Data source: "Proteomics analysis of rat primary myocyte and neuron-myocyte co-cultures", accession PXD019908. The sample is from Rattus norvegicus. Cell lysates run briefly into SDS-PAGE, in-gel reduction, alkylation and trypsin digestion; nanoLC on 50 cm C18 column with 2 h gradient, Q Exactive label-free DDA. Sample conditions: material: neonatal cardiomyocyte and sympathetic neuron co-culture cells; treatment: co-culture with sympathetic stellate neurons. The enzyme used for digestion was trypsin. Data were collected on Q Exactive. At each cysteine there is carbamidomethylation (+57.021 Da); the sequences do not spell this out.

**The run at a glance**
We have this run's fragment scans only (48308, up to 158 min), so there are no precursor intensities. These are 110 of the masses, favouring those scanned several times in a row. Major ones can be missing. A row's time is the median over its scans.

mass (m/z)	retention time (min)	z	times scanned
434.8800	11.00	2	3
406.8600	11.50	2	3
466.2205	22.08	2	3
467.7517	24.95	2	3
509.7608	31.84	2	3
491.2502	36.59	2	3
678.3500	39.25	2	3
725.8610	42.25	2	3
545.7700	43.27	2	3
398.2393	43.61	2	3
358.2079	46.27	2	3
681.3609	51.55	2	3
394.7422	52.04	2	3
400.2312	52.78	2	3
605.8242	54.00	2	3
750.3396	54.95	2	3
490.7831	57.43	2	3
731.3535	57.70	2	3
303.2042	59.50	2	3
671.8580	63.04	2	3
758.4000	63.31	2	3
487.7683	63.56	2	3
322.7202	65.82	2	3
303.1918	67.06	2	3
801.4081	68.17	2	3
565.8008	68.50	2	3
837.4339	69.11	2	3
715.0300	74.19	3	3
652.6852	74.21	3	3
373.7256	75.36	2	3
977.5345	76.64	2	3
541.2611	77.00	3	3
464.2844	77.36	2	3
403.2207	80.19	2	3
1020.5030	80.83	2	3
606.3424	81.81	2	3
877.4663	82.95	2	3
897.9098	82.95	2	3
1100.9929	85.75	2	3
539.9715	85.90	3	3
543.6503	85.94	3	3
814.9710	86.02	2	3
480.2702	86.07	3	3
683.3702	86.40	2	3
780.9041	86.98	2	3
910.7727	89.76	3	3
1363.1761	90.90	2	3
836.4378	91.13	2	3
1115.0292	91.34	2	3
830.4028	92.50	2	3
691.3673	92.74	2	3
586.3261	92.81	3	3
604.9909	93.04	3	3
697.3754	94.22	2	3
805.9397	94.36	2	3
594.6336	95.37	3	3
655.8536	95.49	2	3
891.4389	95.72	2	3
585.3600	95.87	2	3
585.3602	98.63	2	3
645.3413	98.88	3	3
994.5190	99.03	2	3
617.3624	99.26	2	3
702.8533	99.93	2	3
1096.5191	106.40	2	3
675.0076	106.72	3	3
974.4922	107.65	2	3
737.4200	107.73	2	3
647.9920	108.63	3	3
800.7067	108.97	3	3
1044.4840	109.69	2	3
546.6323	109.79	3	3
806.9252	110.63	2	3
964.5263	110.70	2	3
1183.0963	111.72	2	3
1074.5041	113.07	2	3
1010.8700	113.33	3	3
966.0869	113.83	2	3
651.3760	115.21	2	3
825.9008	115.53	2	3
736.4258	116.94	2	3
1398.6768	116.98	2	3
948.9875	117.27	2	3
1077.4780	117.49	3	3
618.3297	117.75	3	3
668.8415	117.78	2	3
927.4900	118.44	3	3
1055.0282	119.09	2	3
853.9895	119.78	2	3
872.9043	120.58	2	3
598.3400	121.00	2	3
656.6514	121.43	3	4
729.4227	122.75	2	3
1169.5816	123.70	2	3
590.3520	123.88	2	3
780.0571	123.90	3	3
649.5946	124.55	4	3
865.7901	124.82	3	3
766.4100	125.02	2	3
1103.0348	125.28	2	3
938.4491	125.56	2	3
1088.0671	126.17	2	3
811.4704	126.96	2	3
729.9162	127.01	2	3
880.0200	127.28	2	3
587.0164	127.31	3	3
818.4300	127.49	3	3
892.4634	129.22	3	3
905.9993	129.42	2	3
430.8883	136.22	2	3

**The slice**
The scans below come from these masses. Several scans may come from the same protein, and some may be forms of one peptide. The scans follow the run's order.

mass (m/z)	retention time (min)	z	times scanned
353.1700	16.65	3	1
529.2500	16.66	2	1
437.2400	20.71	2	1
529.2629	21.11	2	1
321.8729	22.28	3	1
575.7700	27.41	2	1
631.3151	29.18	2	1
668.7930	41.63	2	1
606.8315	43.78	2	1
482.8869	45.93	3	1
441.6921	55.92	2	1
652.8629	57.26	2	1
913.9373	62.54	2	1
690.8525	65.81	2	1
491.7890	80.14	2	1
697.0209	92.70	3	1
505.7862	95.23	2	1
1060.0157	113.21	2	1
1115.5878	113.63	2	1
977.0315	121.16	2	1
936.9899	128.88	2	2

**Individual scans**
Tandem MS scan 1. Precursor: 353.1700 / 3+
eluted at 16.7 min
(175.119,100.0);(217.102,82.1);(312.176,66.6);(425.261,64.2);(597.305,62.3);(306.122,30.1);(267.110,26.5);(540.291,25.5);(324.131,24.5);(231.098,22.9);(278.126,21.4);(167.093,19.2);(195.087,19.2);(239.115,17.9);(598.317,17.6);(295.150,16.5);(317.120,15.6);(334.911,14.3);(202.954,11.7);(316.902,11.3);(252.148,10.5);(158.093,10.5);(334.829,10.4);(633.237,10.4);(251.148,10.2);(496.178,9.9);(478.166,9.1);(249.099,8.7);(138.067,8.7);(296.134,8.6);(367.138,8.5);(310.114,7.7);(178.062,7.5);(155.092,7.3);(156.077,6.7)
Matched peaks: 175.12 [y1] | 312.18 [y2] | 425.26 [y3] | 540.29 [y4] | 597.31 [y5] | 267.11 [b2] | 324.13 [b3] | 231.10 [b4 2+] | 633.24 [b6] | 317.12 [b6 2+] | 158.09 [y1-NH3] | 295.15 [y2-NH3] | 249.10 [b2-H2O] | 306.12 [b3-H2O] | 239.12 [a2] | 296.13 [a3] | 167.09 [internal-GH-CO] | 195.09 [internal-GH] | 251.15 [internal-LH] | 310.11 [internal-HGD] | 367.14 [internal-GHGD]
Candidate: HEGHGDLHR (0.99)
From: Zinc transporter SLC39A7 (Slc39a7, Q6MGB4)

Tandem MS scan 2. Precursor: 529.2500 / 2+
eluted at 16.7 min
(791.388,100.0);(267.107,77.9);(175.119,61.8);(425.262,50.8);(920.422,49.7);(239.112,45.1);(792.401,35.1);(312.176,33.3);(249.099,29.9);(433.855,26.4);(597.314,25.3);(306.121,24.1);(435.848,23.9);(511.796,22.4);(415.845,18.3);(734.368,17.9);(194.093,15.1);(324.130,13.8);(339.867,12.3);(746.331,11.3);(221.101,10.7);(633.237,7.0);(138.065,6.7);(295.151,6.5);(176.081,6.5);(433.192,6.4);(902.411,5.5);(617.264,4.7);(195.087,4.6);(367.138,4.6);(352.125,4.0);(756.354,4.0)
Same neutral mass as scan 1, in a different charge state and at about the same time. Shared peaks include scan 1's b2, b3, b6, y1, y2, y3 and y5.
Matched peaks: 175.12 [y1] | 312.18 [y2] | 425.26 [y3] | 597.31 [y5] | 734.37 [y6] | 791.39 [y7] | 920.42 [y8] | 267.11 [b2] | 324.13 [b3] | 633.24 [b6] | 746.33 [b7] | 295.15 [y2-NH3] | 902.41 [y8-H2O] | 249.10 [b2-H2O] | 306.12 [b3-H2O] | 433.19 [b8-H2O 2+] | 239.11 [a2] | 195.09 [internal-GH] | 367.14 [internal-GHGD]
Candidate: HEGHGDLHR (0.99)
From: Zinc transporter SLC39A7 (Slc39a7, Q6MGB4)

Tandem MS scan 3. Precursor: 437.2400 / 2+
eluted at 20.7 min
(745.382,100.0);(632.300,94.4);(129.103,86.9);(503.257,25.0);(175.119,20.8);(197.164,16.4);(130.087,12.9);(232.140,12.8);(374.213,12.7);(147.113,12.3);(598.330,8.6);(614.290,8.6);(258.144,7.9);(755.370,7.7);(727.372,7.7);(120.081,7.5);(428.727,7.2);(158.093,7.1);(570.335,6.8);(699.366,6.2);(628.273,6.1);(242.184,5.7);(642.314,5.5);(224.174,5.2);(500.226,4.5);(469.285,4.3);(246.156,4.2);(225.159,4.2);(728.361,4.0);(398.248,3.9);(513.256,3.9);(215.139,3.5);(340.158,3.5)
Matched peaks: 175.12 [y1] | 246.16 [y2] | 374.21 [y3] | 503.26 [y4] | 632.30 [y5] | 745.38 [y6] | 242.18 [b2] | 699.37 [b6] | 158.09 [y1-NH3] | 614.29 [y5-H2O] | 727.37 [y6-H2O] | 728.36 [y6-NH3] | 224.17 [b2-H2O] | 225.16 [b2-NH3] | 428.73 [parent-NH3 2+]
Candidate: KLEEQAR (0.90)
From: Src substrate cortactin (Cttn, Q66HL2)

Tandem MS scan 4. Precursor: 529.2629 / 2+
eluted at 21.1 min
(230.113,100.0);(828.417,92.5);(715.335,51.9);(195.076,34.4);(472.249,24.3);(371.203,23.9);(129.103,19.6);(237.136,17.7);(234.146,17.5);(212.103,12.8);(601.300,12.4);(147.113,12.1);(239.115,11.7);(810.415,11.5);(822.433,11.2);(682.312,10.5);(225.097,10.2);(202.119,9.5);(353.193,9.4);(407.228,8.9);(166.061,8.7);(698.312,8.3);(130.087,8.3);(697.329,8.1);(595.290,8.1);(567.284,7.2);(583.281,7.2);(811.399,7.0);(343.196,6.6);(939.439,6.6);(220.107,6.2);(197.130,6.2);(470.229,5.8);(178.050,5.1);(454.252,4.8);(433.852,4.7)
Matched peaks: 147.11 [y1] | 234.15 [y2] | 371.20 [y3] | 472.25 [y4] | 601.30 [y5] | 715.34 [y6] | 828.42 [y7] | 230.11 [b2] | 343.20 [b3] | 129.10 [y1-H2O] | 130.09 [y1-NH3] | 353.19 [y3-H2O] | 583.28 [y5-H2O] | 697.33 [y6-H2O] | 698.31 [y6-NH3] | 810.42 [y7-H2O] | 811.40 [y7-NH3] | 939.44 [y8-NH3] | 470.23 [y8-NH3 2+] | 212.10 [b2-H2O] | 202.12 [a2] | 225.10 [internal-HS] | 239.12 [internal-TH]
Candidate: TQLNETHSK (0.90)
From: Kinectin 1 (Ktn1, A0A8I6A4W2)

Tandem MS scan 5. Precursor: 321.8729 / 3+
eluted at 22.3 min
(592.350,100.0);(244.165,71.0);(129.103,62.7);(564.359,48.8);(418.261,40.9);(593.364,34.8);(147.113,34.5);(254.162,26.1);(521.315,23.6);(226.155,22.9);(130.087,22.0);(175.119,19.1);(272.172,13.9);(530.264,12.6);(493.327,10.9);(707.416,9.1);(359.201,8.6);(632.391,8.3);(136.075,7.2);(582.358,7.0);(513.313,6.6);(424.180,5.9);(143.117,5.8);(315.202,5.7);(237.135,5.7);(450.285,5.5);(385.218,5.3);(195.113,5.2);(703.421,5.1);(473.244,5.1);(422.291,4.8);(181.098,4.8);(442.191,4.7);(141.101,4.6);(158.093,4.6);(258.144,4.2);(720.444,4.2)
Matched peaks: 147.11 [y1] | 244.17 [y2] | 315.20 [y3] | 582.36 [y6] | 418.26 [y8 2+] | 226.16 [b2] | 720.44 [b7] | 129.10 [y1-H2O] | 130.09 [y1-NH3] | 632.39 [b6-NH3] | 703.42 [b7-NH3] | 450.29 [internal-PRPV] | 521.32 [internal-PRPVA] | 592.35 [internal-PRPVAA]
Candidate: KPRPVAAPK (0.99)
From: Protein SET (Set, Q63945)

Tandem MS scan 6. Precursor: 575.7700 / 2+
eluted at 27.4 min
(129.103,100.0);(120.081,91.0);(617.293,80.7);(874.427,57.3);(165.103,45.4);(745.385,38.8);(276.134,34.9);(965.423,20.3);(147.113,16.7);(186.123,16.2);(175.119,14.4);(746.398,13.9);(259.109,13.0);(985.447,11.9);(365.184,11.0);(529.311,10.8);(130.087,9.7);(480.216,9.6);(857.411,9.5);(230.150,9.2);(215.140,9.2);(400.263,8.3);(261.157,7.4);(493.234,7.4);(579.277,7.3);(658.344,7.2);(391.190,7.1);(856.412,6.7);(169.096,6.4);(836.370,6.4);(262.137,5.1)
Matched peaks: 147.11 [y1] | 365.18 [y3] | 480.22 [y4] | 579.28 [y5] | 836.37 [y7] | 965.42 [y8] | 186.12 [b2] | 129.10 [y1-H2O] | 130.09 [y1-NH3] | 169.10 [b2-NH3]
Candidate: GKEEQVDSMK (0.90)
From: Kinectin 1 (Ktn1, A0A8I6A4W2)

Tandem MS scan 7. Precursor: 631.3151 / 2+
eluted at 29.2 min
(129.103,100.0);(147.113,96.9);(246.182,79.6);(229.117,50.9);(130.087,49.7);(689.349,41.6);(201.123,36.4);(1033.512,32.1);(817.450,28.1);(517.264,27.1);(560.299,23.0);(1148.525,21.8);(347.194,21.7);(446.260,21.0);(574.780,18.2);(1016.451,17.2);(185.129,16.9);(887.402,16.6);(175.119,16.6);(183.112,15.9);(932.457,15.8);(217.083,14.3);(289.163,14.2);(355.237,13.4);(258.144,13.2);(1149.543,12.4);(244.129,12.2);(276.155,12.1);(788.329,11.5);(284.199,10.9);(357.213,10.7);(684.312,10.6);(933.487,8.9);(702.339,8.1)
Matched peaks: 147.11 [y1] | 246.18 [y2] | 446.26 [y4] | 560.30 [y5] | 689.35 [y6] | 817.45 [y7] | 932.46 [y8] | 1033.51 [y9] | 517.26 [y9 2+] | 1148.53 [y10] | 574.78 [y10 2+] | 229.12 [b2] | 702.34 [b6] | 887.40 [b8] | 1016.45 [b9] | 129.10 [y1-H2O] | 130.09 [y1-NH3] | 357.21 [y3-H2O] | 684.31 [b6-H2O] | 201.12 [a2] | 217.08 [internal-DT] | 244.13 [internal-DK] | 258.14 [internal-KE]
Candidate: IDTDKENAEVK (0.99)
From: Kinectin 1 (Ktn1, A0A8I6A4W2)

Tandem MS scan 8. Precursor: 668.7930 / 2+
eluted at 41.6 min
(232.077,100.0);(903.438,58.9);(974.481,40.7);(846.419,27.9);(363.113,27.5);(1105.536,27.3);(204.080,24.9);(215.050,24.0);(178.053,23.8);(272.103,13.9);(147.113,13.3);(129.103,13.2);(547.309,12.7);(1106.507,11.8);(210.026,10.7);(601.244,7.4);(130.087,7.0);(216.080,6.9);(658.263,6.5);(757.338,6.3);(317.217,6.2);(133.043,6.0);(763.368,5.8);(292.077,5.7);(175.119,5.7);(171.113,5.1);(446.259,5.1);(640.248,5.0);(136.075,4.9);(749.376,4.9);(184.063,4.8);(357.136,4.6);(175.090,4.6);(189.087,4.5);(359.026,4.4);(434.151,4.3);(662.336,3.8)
Matched peaks: 147.11 [y1] | 317.22 [y3] | 446.26 [y4] | 547.31 [y5] | 662.34 [y6] | 749.38 [y7] | 846.42 [y8] | 903.44 [y9] | 974.48 [y10] | 1105.54 [y11] | 232.08 [b2] | 363.11 [b3] | 434.15 [b4] | 129.10 [y1-H2O] | 130.09 [y1-NH3] | 204.08 [a2] | 171.11 [internal-AV] | 292.08 [internal-CM] | 601.24 [internal-PSDTEA] | 133.04 [immonium C(cam)]
Candidate: ACMAGPSDTEAVK (0.99)
From: Kinectin 1 (Ktn1, A0A8I6A4W2)

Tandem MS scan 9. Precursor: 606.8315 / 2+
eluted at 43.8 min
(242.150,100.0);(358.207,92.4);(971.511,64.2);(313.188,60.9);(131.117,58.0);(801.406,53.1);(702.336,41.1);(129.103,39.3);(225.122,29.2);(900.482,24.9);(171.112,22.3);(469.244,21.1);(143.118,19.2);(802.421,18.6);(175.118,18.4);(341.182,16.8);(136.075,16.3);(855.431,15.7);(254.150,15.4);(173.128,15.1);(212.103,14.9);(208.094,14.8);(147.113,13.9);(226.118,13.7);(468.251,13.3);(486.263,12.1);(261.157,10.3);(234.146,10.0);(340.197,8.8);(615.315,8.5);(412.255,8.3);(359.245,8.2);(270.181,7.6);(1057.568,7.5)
Matched peaks: 147.11 [y1] | 261.16 [y2] | 358.21 [y3] | 486.26 [y4] | 615.32 [y5] | 702.34 [y6] | 801.41 [y7] | 900.48 [y8] | 971.51 [y9] | 242.15 [b2] | 313.19 [b3] | 412.26 [b4] | 129.10 [y1-H2O] | 340.20 [y3-H2O] | 341.18 [y3-NH3] | 469.24 [y4-NH3] | 225.12 [b2-NH3] | 143.12 [internal-AV-CO] | 171.11 [internal-AV] | 212.10 [internal-PN] | 226.12 [internal-QP] | 270.18 [internal-AVV]
Candidate: LQAVVSEQPNK (0.99)
From: Kinectin 1 (Ktn1, A0A8I6A4W2)

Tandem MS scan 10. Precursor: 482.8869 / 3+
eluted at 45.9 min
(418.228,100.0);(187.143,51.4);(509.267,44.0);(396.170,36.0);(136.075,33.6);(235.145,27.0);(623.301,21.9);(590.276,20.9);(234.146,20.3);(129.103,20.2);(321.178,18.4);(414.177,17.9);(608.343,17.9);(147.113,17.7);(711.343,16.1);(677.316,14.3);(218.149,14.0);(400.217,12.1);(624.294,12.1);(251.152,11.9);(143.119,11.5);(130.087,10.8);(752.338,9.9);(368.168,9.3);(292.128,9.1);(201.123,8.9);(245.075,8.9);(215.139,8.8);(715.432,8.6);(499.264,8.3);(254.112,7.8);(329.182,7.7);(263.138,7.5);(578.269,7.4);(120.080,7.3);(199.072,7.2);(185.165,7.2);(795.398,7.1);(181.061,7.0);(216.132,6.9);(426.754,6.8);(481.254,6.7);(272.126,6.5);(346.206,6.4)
Matched peaks: 147.11 [y1] | 234.15 [y2] | 321.18 [y3] | 418.23 [y4] | 590.28 [y6] | 677.32 [y7] | 414.18 [b3] | 129.10 [y1-H2O] | 130.09 [y1-NH3] | 216.13 [y2-H2O] | 400.22 [y4-H2O] | 396.17 [b3-H2O] | 623.30 [b5-H2O] | 752.34 [b6-H2O] | 251.15 [internal-HL] | 254.11 [internal-PSS-H2O] | 272.13 [internal-PSS] | 120.08 [immonium F]
Candidate: EFHLNESGDPSSK (0.99)
From: Protein SET (Set, Q63945)

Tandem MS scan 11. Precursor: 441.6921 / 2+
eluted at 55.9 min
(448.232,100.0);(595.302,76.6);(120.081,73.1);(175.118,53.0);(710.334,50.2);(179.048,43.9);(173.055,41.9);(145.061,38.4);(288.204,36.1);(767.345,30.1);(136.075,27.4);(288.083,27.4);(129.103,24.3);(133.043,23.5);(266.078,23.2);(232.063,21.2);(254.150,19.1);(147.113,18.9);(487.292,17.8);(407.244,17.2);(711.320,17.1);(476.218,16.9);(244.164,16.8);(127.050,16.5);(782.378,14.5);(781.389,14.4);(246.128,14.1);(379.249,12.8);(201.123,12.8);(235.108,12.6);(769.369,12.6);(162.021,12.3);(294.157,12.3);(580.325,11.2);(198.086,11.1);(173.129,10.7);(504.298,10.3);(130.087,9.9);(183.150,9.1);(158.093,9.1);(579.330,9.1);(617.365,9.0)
Matched peaks: 175.12 [y1] | 288.20 [y2] | 448.23 [y3] | 595.30 [y4] | 710.33 [y5] | 767.35 [y6] | 173.06 [b2] | 288.08 [b3] | 158.09 [y1-NH3] | 145.06 [a2] | 120.08 [immonium F] | 133.04 [immonium C(cam)]
Candidate: DGDFCLR (0.99)
From: Calpain-8 (Capn8, Q78EJ9)

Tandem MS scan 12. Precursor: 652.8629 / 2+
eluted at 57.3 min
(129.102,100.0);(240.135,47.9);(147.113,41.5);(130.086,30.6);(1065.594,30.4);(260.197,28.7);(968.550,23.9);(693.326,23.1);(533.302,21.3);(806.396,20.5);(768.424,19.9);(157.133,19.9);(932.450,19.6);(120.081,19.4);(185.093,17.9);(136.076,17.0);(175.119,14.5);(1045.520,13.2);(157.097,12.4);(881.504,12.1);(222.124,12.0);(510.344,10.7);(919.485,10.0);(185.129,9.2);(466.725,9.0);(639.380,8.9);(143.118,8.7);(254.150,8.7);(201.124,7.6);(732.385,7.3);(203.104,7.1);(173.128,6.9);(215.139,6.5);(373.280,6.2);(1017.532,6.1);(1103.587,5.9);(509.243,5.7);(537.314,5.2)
Matched peaks: 147.11 [y1] | 260.20 [y2] | 373.28 [y3] | 510.34 [y4] | 639.38 [y5] | 768.42 [y6] | 881.50 [y7] | 968.55 [y8] | 1065.59 [y9] | 533.30 [y9 2+] | 240.14 [b2] | 932.45 [b8] | 466.73 [b8 2+] | 1045.52 [b9] | 129.10 [y1-H2O] | 130.09 [y1-NH3] | 222.12 [b2-H2O] | 1017.53 [a9] | 157.10 [internal-PS-CO] | 173.13 [internal-SL-CO] | 185.09 [internal-PS] | 201.12 [internal-SL]
Candidate: (pyro)-QKPSLEEHIIK (0.99)
From: Kinectin 1 (Ktn1, A0A8I6A4W2)

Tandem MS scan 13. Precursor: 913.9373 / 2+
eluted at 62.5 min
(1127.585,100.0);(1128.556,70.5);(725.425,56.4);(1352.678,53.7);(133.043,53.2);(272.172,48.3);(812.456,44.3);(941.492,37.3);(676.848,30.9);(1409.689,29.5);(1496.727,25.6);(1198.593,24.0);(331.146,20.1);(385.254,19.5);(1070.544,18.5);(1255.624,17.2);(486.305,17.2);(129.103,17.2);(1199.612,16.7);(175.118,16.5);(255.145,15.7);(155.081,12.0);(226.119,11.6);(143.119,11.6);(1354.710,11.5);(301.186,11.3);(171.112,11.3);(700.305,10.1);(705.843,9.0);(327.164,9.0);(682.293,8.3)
Matched peaks: 175.12 [y1] | 272.17 [y2] | 385.25 [y3] | 486.31 [y4] | 725.43 [y7] | 812.46 [y8] | 941.49 [y9] | 1070.54 [y10] | 1127.59 [y11] | 1198.59 [y12] | 1255.62 [y13] | 1352.68 [y14] | 676.85 [y14 2+] | 1409.69 [y15] | 1496.73 [y16] | 171.11 [b2] | 331.15 [b3] | 700.31 [b8] | 255.15 [y2-NH3] | 682.29 [b8-H2O] | 143.12 [a2] | 155.08 [internal-GP] | 226.12 [internal-PGA] | 327.16 [internal-SPAA] | 133.04 [immonium C(cam)]
Candidate: GLCSGPGAGEESPAATLPR (0.99)
From: Membrane-associated progesterone receptor component 2 (Pgrmc2, Q5XIU9)

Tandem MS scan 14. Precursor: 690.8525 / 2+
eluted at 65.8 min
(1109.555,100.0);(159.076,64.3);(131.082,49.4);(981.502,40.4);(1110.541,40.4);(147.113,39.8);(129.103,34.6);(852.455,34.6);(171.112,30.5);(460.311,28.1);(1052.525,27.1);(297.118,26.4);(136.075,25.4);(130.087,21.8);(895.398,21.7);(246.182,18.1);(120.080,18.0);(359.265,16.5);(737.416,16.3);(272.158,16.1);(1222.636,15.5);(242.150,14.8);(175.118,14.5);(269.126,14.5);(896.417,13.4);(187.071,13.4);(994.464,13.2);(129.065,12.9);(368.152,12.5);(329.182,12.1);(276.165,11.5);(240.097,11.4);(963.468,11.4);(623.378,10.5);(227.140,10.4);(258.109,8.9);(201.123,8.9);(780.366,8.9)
Matched peaks: 147.11 [y1] | 246.18 [y2] | 359.27 [y3] | 460.31 [y4] | 623.38 [y5] | 737.42 [y6] | 852.46 [y7] | 981.50 [y8] | 1052.53 [y9] | 1109.56 [y10] | 1222.64 [y11] | 159.08 [b2] | 272.16 [b3] | 329.18 [b4] | 129.10 [y1-H2O] | 130.09 [y1-NH3] | 963.47 [y8-H2O] | 131.08 [a2] | 129.07 [internal-GA] | 171.11 [internal-LG] | 240.10 [internal-GAE-H2O] | 242.15 [internal-ALG] | 258.11 [internal-GAE] | 136.08 [immonium Y]
Candidate: SALGAEDNYTLVK (0.99)
From: Methionine--tRNA ligase, cytoplasmic (Mars1, D3Z941)

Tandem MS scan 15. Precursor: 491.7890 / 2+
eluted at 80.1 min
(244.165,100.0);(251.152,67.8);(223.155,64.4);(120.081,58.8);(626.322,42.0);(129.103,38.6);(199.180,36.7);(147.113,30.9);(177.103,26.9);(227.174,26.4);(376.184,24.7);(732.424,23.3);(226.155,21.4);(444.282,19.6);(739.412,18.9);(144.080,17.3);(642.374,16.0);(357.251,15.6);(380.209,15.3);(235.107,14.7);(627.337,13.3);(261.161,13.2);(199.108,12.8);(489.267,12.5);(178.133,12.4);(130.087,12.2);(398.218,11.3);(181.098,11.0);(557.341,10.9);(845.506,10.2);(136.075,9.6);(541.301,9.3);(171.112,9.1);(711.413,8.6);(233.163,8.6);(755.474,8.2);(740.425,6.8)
Matched peaks: 147.11 [y1] | 244.17 [y2] | 357.25 [y3] | 732.42 [y6] | 845.51 [y7] | 251.15 [b2] | 398.22 [b3] | 626.32 [b5] | 739.41 [b6] | 129.10 [y1-H2O] | 130.09 [y1-NH3] | 226.16 [y2-H2O] | 380.21 [b3-H2O] | 223.16 [a2] | 711.41 [a6] | 233.16 [internal-LF-CO] | 261.16 [internal-LF] | 376.18 [internal-FLD] | 489.27 [internal-LFLD] | 120.08 [immonium F]
Candidate: HLFLDLPK (0.99)
From: Methionine--tRNA ligase, cytoplasmic (Mars1, D3Z941)

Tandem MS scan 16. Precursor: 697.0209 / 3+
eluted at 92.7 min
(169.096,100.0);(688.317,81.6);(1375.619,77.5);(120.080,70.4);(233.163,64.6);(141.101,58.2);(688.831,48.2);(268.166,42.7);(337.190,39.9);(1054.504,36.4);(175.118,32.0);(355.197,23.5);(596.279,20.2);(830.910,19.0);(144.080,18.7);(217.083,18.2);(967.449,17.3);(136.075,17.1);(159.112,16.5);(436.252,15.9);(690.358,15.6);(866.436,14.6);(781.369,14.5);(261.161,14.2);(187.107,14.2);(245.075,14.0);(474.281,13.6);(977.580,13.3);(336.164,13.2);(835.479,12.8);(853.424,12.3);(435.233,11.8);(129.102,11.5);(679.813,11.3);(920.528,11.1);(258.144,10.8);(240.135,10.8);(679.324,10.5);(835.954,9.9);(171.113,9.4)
Matched peaks: 175.12 [y1] | 474.28 [y3] | 690.36 [y5] | 853.42 [y6] | 967.45 [y7] | 1054.50 [y8] | 596.28 [y9 2+] | 1375.62 [y11] | 688.32 [y11 2+] | 781.37 [y13 2+] | 830.91 [y14 2+] | 866.44 [y15 2+] | 261.16 [b2] | 679.32 [y11-H2O 2+] | 679.81 [y11-NH3 2+] | 233.16 [a2] | 141.10 [internal-PA-CO] | 159.11 [internal-VS-CO] | 169.10 [internal-PA] | 171.11 [internal-AV] | 187.11 [internal-VS] | 217.08 [internal-SE] | 240.14 [internal-AVS-H2O] | 258.14 [internal-AVS] | 268.17 [internal-PAV] | 355.20 [internal-PAVS] | 120.08 [immonium F] | 136.08 [immonium Y]
Candidate: LFPAVSVPSHSNYSEWLR (0.99)
From: Kinectin 1 (Ktn1, A0A8I6A4W2)

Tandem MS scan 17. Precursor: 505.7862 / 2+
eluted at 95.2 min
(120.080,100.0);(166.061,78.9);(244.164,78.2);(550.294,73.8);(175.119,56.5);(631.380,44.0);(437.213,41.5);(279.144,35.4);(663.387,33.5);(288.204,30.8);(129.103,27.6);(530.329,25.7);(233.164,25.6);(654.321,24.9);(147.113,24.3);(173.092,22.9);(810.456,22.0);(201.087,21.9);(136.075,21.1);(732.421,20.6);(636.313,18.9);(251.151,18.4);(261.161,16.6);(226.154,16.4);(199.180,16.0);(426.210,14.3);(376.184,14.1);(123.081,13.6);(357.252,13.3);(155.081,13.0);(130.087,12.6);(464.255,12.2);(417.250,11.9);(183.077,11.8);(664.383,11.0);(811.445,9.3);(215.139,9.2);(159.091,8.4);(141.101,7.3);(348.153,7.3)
Relative to scan 15, the neutral mass is about 27.99 Da heavier. Shared peaks include scan 15's y1, y2, y3 and y6. Moved by the same mass: scan 15's b2 to 279.14, b3 to 426.21, b5 to 654.32.
Matched peaks: 147.11 [y1] | 244.16 [y2] | 357.25 [y3] | 732.42 [y6] | 166.06 [b1] | 279.14 [b2] | 426.21 [b3] | 654.32 [b5] | 129.10 [y1-H2O] | 130.09 [y1-NH3] | 226.15 [y2-H2O] | 636.31 [b5-H2O] | 251.15 [a2] | 233.16 [internal-LF-CO] | 261.16 [internal-LF] | 376.18 [internal-FLD] | 120.08 [immonium F]
Candidate: (fo)-HLFLDLPK (0.90)
From: Methionine--tRNA ligase, cytoplasmic (Mars1, D3Z941)

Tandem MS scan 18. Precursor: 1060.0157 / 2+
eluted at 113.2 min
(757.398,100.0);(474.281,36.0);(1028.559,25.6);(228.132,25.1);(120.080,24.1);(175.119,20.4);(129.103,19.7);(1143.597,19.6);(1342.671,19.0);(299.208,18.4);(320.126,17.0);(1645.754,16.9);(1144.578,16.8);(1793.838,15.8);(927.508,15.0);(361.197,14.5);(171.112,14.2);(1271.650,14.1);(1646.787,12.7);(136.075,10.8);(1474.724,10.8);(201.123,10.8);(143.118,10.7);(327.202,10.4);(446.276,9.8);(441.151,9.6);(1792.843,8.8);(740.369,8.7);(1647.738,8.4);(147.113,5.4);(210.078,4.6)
Matched peaks: 175.12 [y1] | 361.20 [y2] | 474.28 [y3] | 757.40 [y6] | 927.51 [y8] | 1028.56 [y9] | 1342.67 [y12] | 1792.84 [y16] | 171.11 [b2] | 228.13 [b3] | 327.20 [b4] | 1645.75 [b17] | 740.37 [y6-NH3] | 143.12 [a2] | 299.21 [a4] | 320.13 [internal-FGD] | 120.08 [immonium F] | 1793.84 [y16 isotope]
Candidate: GIGVFGDMAQDTGIPADIWR (0.99)
From: Methionine--tRNA ligase, cytoplasmic (Mars1, D3Z941)

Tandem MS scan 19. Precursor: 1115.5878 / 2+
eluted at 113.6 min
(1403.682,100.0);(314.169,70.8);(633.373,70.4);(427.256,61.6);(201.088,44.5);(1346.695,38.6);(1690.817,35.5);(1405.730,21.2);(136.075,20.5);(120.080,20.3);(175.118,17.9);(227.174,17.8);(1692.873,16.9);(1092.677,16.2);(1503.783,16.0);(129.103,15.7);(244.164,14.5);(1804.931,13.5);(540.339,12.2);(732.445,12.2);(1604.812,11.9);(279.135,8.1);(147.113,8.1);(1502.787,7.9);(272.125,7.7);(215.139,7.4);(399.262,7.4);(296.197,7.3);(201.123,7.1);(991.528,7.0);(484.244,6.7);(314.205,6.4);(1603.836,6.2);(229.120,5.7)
Matched peaks: 175.12 [y1] | 633.37 [y5] | 732.45 [y6] | 991.53 [y8] | 1346.70 [y11] | 1403.68 [y12] | 1502.79 [y13] | 1603.84 [y14] | 1690.82 [y15] | 201.09 [b2] | 314.17 [b3] | 427.26 [b4] | 540.34 [b5] | 399.26 [a4] | 201.12 [internal-IS] | 215.14 [internal-LT] | 227.17 [internal-LL] | 296.20 [internal-VVP] | 314.21 [internal-LIS] | 120.08 [immonium F]
Candidate: AELLISTVGPEECVVPFLTR (0.99)
From: Methionine--tRNA ligase, cytoplasmic (Mars1, D3Z941)

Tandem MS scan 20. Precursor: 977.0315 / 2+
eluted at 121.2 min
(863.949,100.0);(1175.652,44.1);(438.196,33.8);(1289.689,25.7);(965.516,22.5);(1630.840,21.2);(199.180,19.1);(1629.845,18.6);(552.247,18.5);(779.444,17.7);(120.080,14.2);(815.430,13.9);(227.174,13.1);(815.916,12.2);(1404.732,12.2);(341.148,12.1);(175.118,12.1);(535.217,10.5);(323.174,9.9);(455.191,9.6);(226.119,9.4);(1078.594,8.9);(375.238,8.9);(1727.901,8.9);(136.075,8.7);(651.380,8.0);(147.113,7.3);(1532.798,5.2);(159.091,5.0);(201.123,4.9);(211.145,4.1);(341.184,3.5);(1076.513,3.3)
Matched peaks: 175.12 [y1] | 375.24 [y3] | 651.38 [y5] | 779.44 [y6] | 965.52 [y7] | 1078.59 [y8] | 1175.65 [y9] | 1289.69 [y10] | 1404.73 [y11] | 1532.80 [y12] | 1629.85 [y13] | 815.43 [y13 2+] | 863.95 [y14 2+] | 227.17 [b2] | 199.18 [a2] | 201.12 [internal-LS] | 211.15 [internal-LP] | 226.12 [internal-PQ] | 438.20 [internal-PPQD] | 455.19 [internal-PQDN] | 136.08 [immonium Y] | 159.09 [immonium W] | 1630.84 [y13 isotope]
Candidate: LLPPQDNPLWQYLLSR (0.99)
From: Catechol-O-methyltransferase domain containing 1 (Predicted), isoform CRA_b (Comtd1_predicted, A6KKT6)

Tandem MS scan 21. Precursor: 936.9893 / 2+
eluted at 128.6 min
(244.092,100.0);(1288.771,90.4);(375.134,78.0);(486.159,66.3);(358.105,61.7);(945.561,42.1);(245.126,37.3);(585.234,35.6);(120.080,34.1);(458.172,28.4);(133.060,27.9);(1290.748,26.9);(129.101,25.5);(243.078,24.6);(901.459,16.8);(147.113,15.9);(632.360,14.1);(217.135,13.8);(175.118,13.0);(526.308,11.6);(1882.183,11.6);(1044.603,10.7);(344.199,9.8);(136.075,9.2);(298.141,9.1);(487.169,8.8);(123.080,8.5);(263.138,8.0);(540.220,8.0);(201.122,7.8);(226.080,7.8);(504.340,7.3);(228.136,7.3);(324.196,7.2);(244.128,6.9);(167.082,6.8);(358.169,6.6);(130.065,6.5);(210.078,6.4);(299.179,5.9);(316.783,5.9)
Matched peaks: 147.11 [y1] | 632.36 [y5] | 945.56 [y8] | 1288.77 [y11] | 243.08 [b2] | 358.11 [b3] | 486.16 [b4] | 585.23 [b5] | 129.10 [y1-H2O] | 458.17 [a4] | 201.12 [internal-SL] | 217.14 [internal-PF-CO] | 228.14 [internal-QV] | 244.09 [internal-DQ] | 245.13 [internal-PF] | 344.20 [internal-VPF] | 375.13 [internal-MDQ] | 120.08 [immonium F]
Candidate: (pyro)-QMDQVPFVSLIEDLKK (0.90)
From: Kinectin 1 (Ktn1, A0A8I6A4W2)

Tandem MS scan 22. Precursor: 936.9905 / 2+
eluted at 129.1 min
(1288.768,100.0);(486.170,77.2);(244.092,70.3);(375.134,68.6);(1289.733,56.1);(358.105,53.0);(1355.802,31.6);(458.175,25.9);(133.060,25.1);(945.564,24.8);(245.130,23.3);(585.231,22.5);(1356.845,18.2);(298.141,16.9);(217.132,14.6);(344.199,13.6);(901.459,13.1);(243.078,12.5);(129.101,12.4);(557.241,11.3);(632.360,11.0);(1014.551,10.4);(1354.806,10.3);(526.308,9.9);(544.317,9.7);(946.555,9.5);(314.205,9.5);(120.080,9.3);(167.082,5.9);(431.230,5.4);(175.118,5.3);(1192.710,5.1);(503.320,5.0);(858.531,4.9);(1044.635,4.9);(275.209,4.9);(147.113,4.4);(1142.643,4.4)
The same precursor as scan 21. The peaks in common include scan 21's b2, b3, b4, b5, y1, y5, y8 and y11.
Matched peaks: 147.11 [y1] | 275.21 [y2] | 503.32 [y4] | 632.36 [y5] | 858.53 [y7] | 945.56 [y8] | 1044.64 [y9] | 1288.77 [y11] | 243.08 [b2] | 358.11 [b3] | 486.17 [b4] | 585.23 [b5] | 129.10 [y1-H2O] | 458.18 [a4] | 557.24 [a5] | 217.13 [internal-PF-CO] | 244.09 [internal-DQ] | 245.13 [internal-PF] | 344.20 [internal-VPF] | 375.13 [internal-MDQ] | 431.23 [internal-PFVS] | 544.32 [internal-PFVSL] | 120.08 [immonium F]
Candidate: (pyro)-QMDQVPFVSLIEDLKK (0.99)
From: Kinectin 1 (Ktn1, A0A8I6A4W2)

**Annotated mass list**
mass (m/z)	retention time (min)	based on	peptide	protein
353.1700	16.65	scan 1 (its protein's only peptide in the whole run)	HEGHGDLHR	Slc39a7 (rests on one peptide)
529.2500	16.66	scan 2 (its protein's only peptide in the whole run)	HEGHGDLHR	Slc39a7 (rests on one peptide)
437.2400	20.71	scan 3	KLEEQAR	Cttn
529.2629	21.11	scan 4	TQLNETHSK	Ktn1
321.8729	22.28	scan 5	KPRPVAAPK	Set
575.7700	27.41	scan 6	GKEEQVDSMK	Ktn1
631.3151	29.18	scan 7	IDTDKENAEVK	Ktn1
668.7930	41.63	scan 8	ACMAGPSDTEAVK	Ktn1
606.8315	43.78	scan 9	LQAVVSEQPNK	Ktn1
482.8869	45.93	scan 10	EFHLNESGDPSSK	Set
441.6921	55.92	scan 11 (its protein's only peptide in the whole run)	DGDFCLR	Capn8 (rests on one peptide)
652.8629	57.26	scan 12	(pyro)-QKPSLEEHIIK	Ktn1
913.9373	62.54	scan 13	GLCSGPGAGEESPAATLPR	Pgrmc2
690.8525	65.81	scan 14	SALGAEDNYTLVK	Mars1
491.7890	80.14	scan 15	HLFLDLPK	Mars1
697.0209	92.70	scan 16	LFPAVSVPSHSNYSEWLR	Ktn1
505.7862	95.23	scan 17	(fo)-HLFLDLPK	Mars1
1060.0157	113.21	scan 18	GIGVFGDMAQDTGIPADIWR	Mars1
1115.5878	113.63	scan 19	AELLISTVGPEECVVPFLTR	Mars1
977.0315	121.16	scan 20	LLPPQDNPLWQYLLSR	Catechol-O-methyltransferase domain containing 1 (Predicted), isoform CRA_b (A6KKT6)
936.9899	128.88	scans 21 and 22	(pyro)-QMDQVPFVSLIEDLKK	Ktn1

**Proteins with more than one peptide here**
- Scans 4, 6, 7, 8, 9, 12, 16, 21 and 22: 8 peptides of Kinectin 1 (Ktn1, A0A8I6A4W2). These scans cover residues 121-131, 275-285, 719-729, 788-803, 873-882, 1053-1070, 1078-1090 and 1234-1242 of its 1325 residues.
- Scans 5 and 10: 2 peptides of Protein SET (Set, Q63945). These scans cover residues 15-23 and 154-166 of its 289 residues.
- Scans 14, 15, 17, 18 and 19: 4 peptides of Methionine--tRNA ligase, cytoplasmic (Mars1, D3Z941). These scans cover residues 26-45, 451-458, 569-581 and 601-620 of its 979 residues.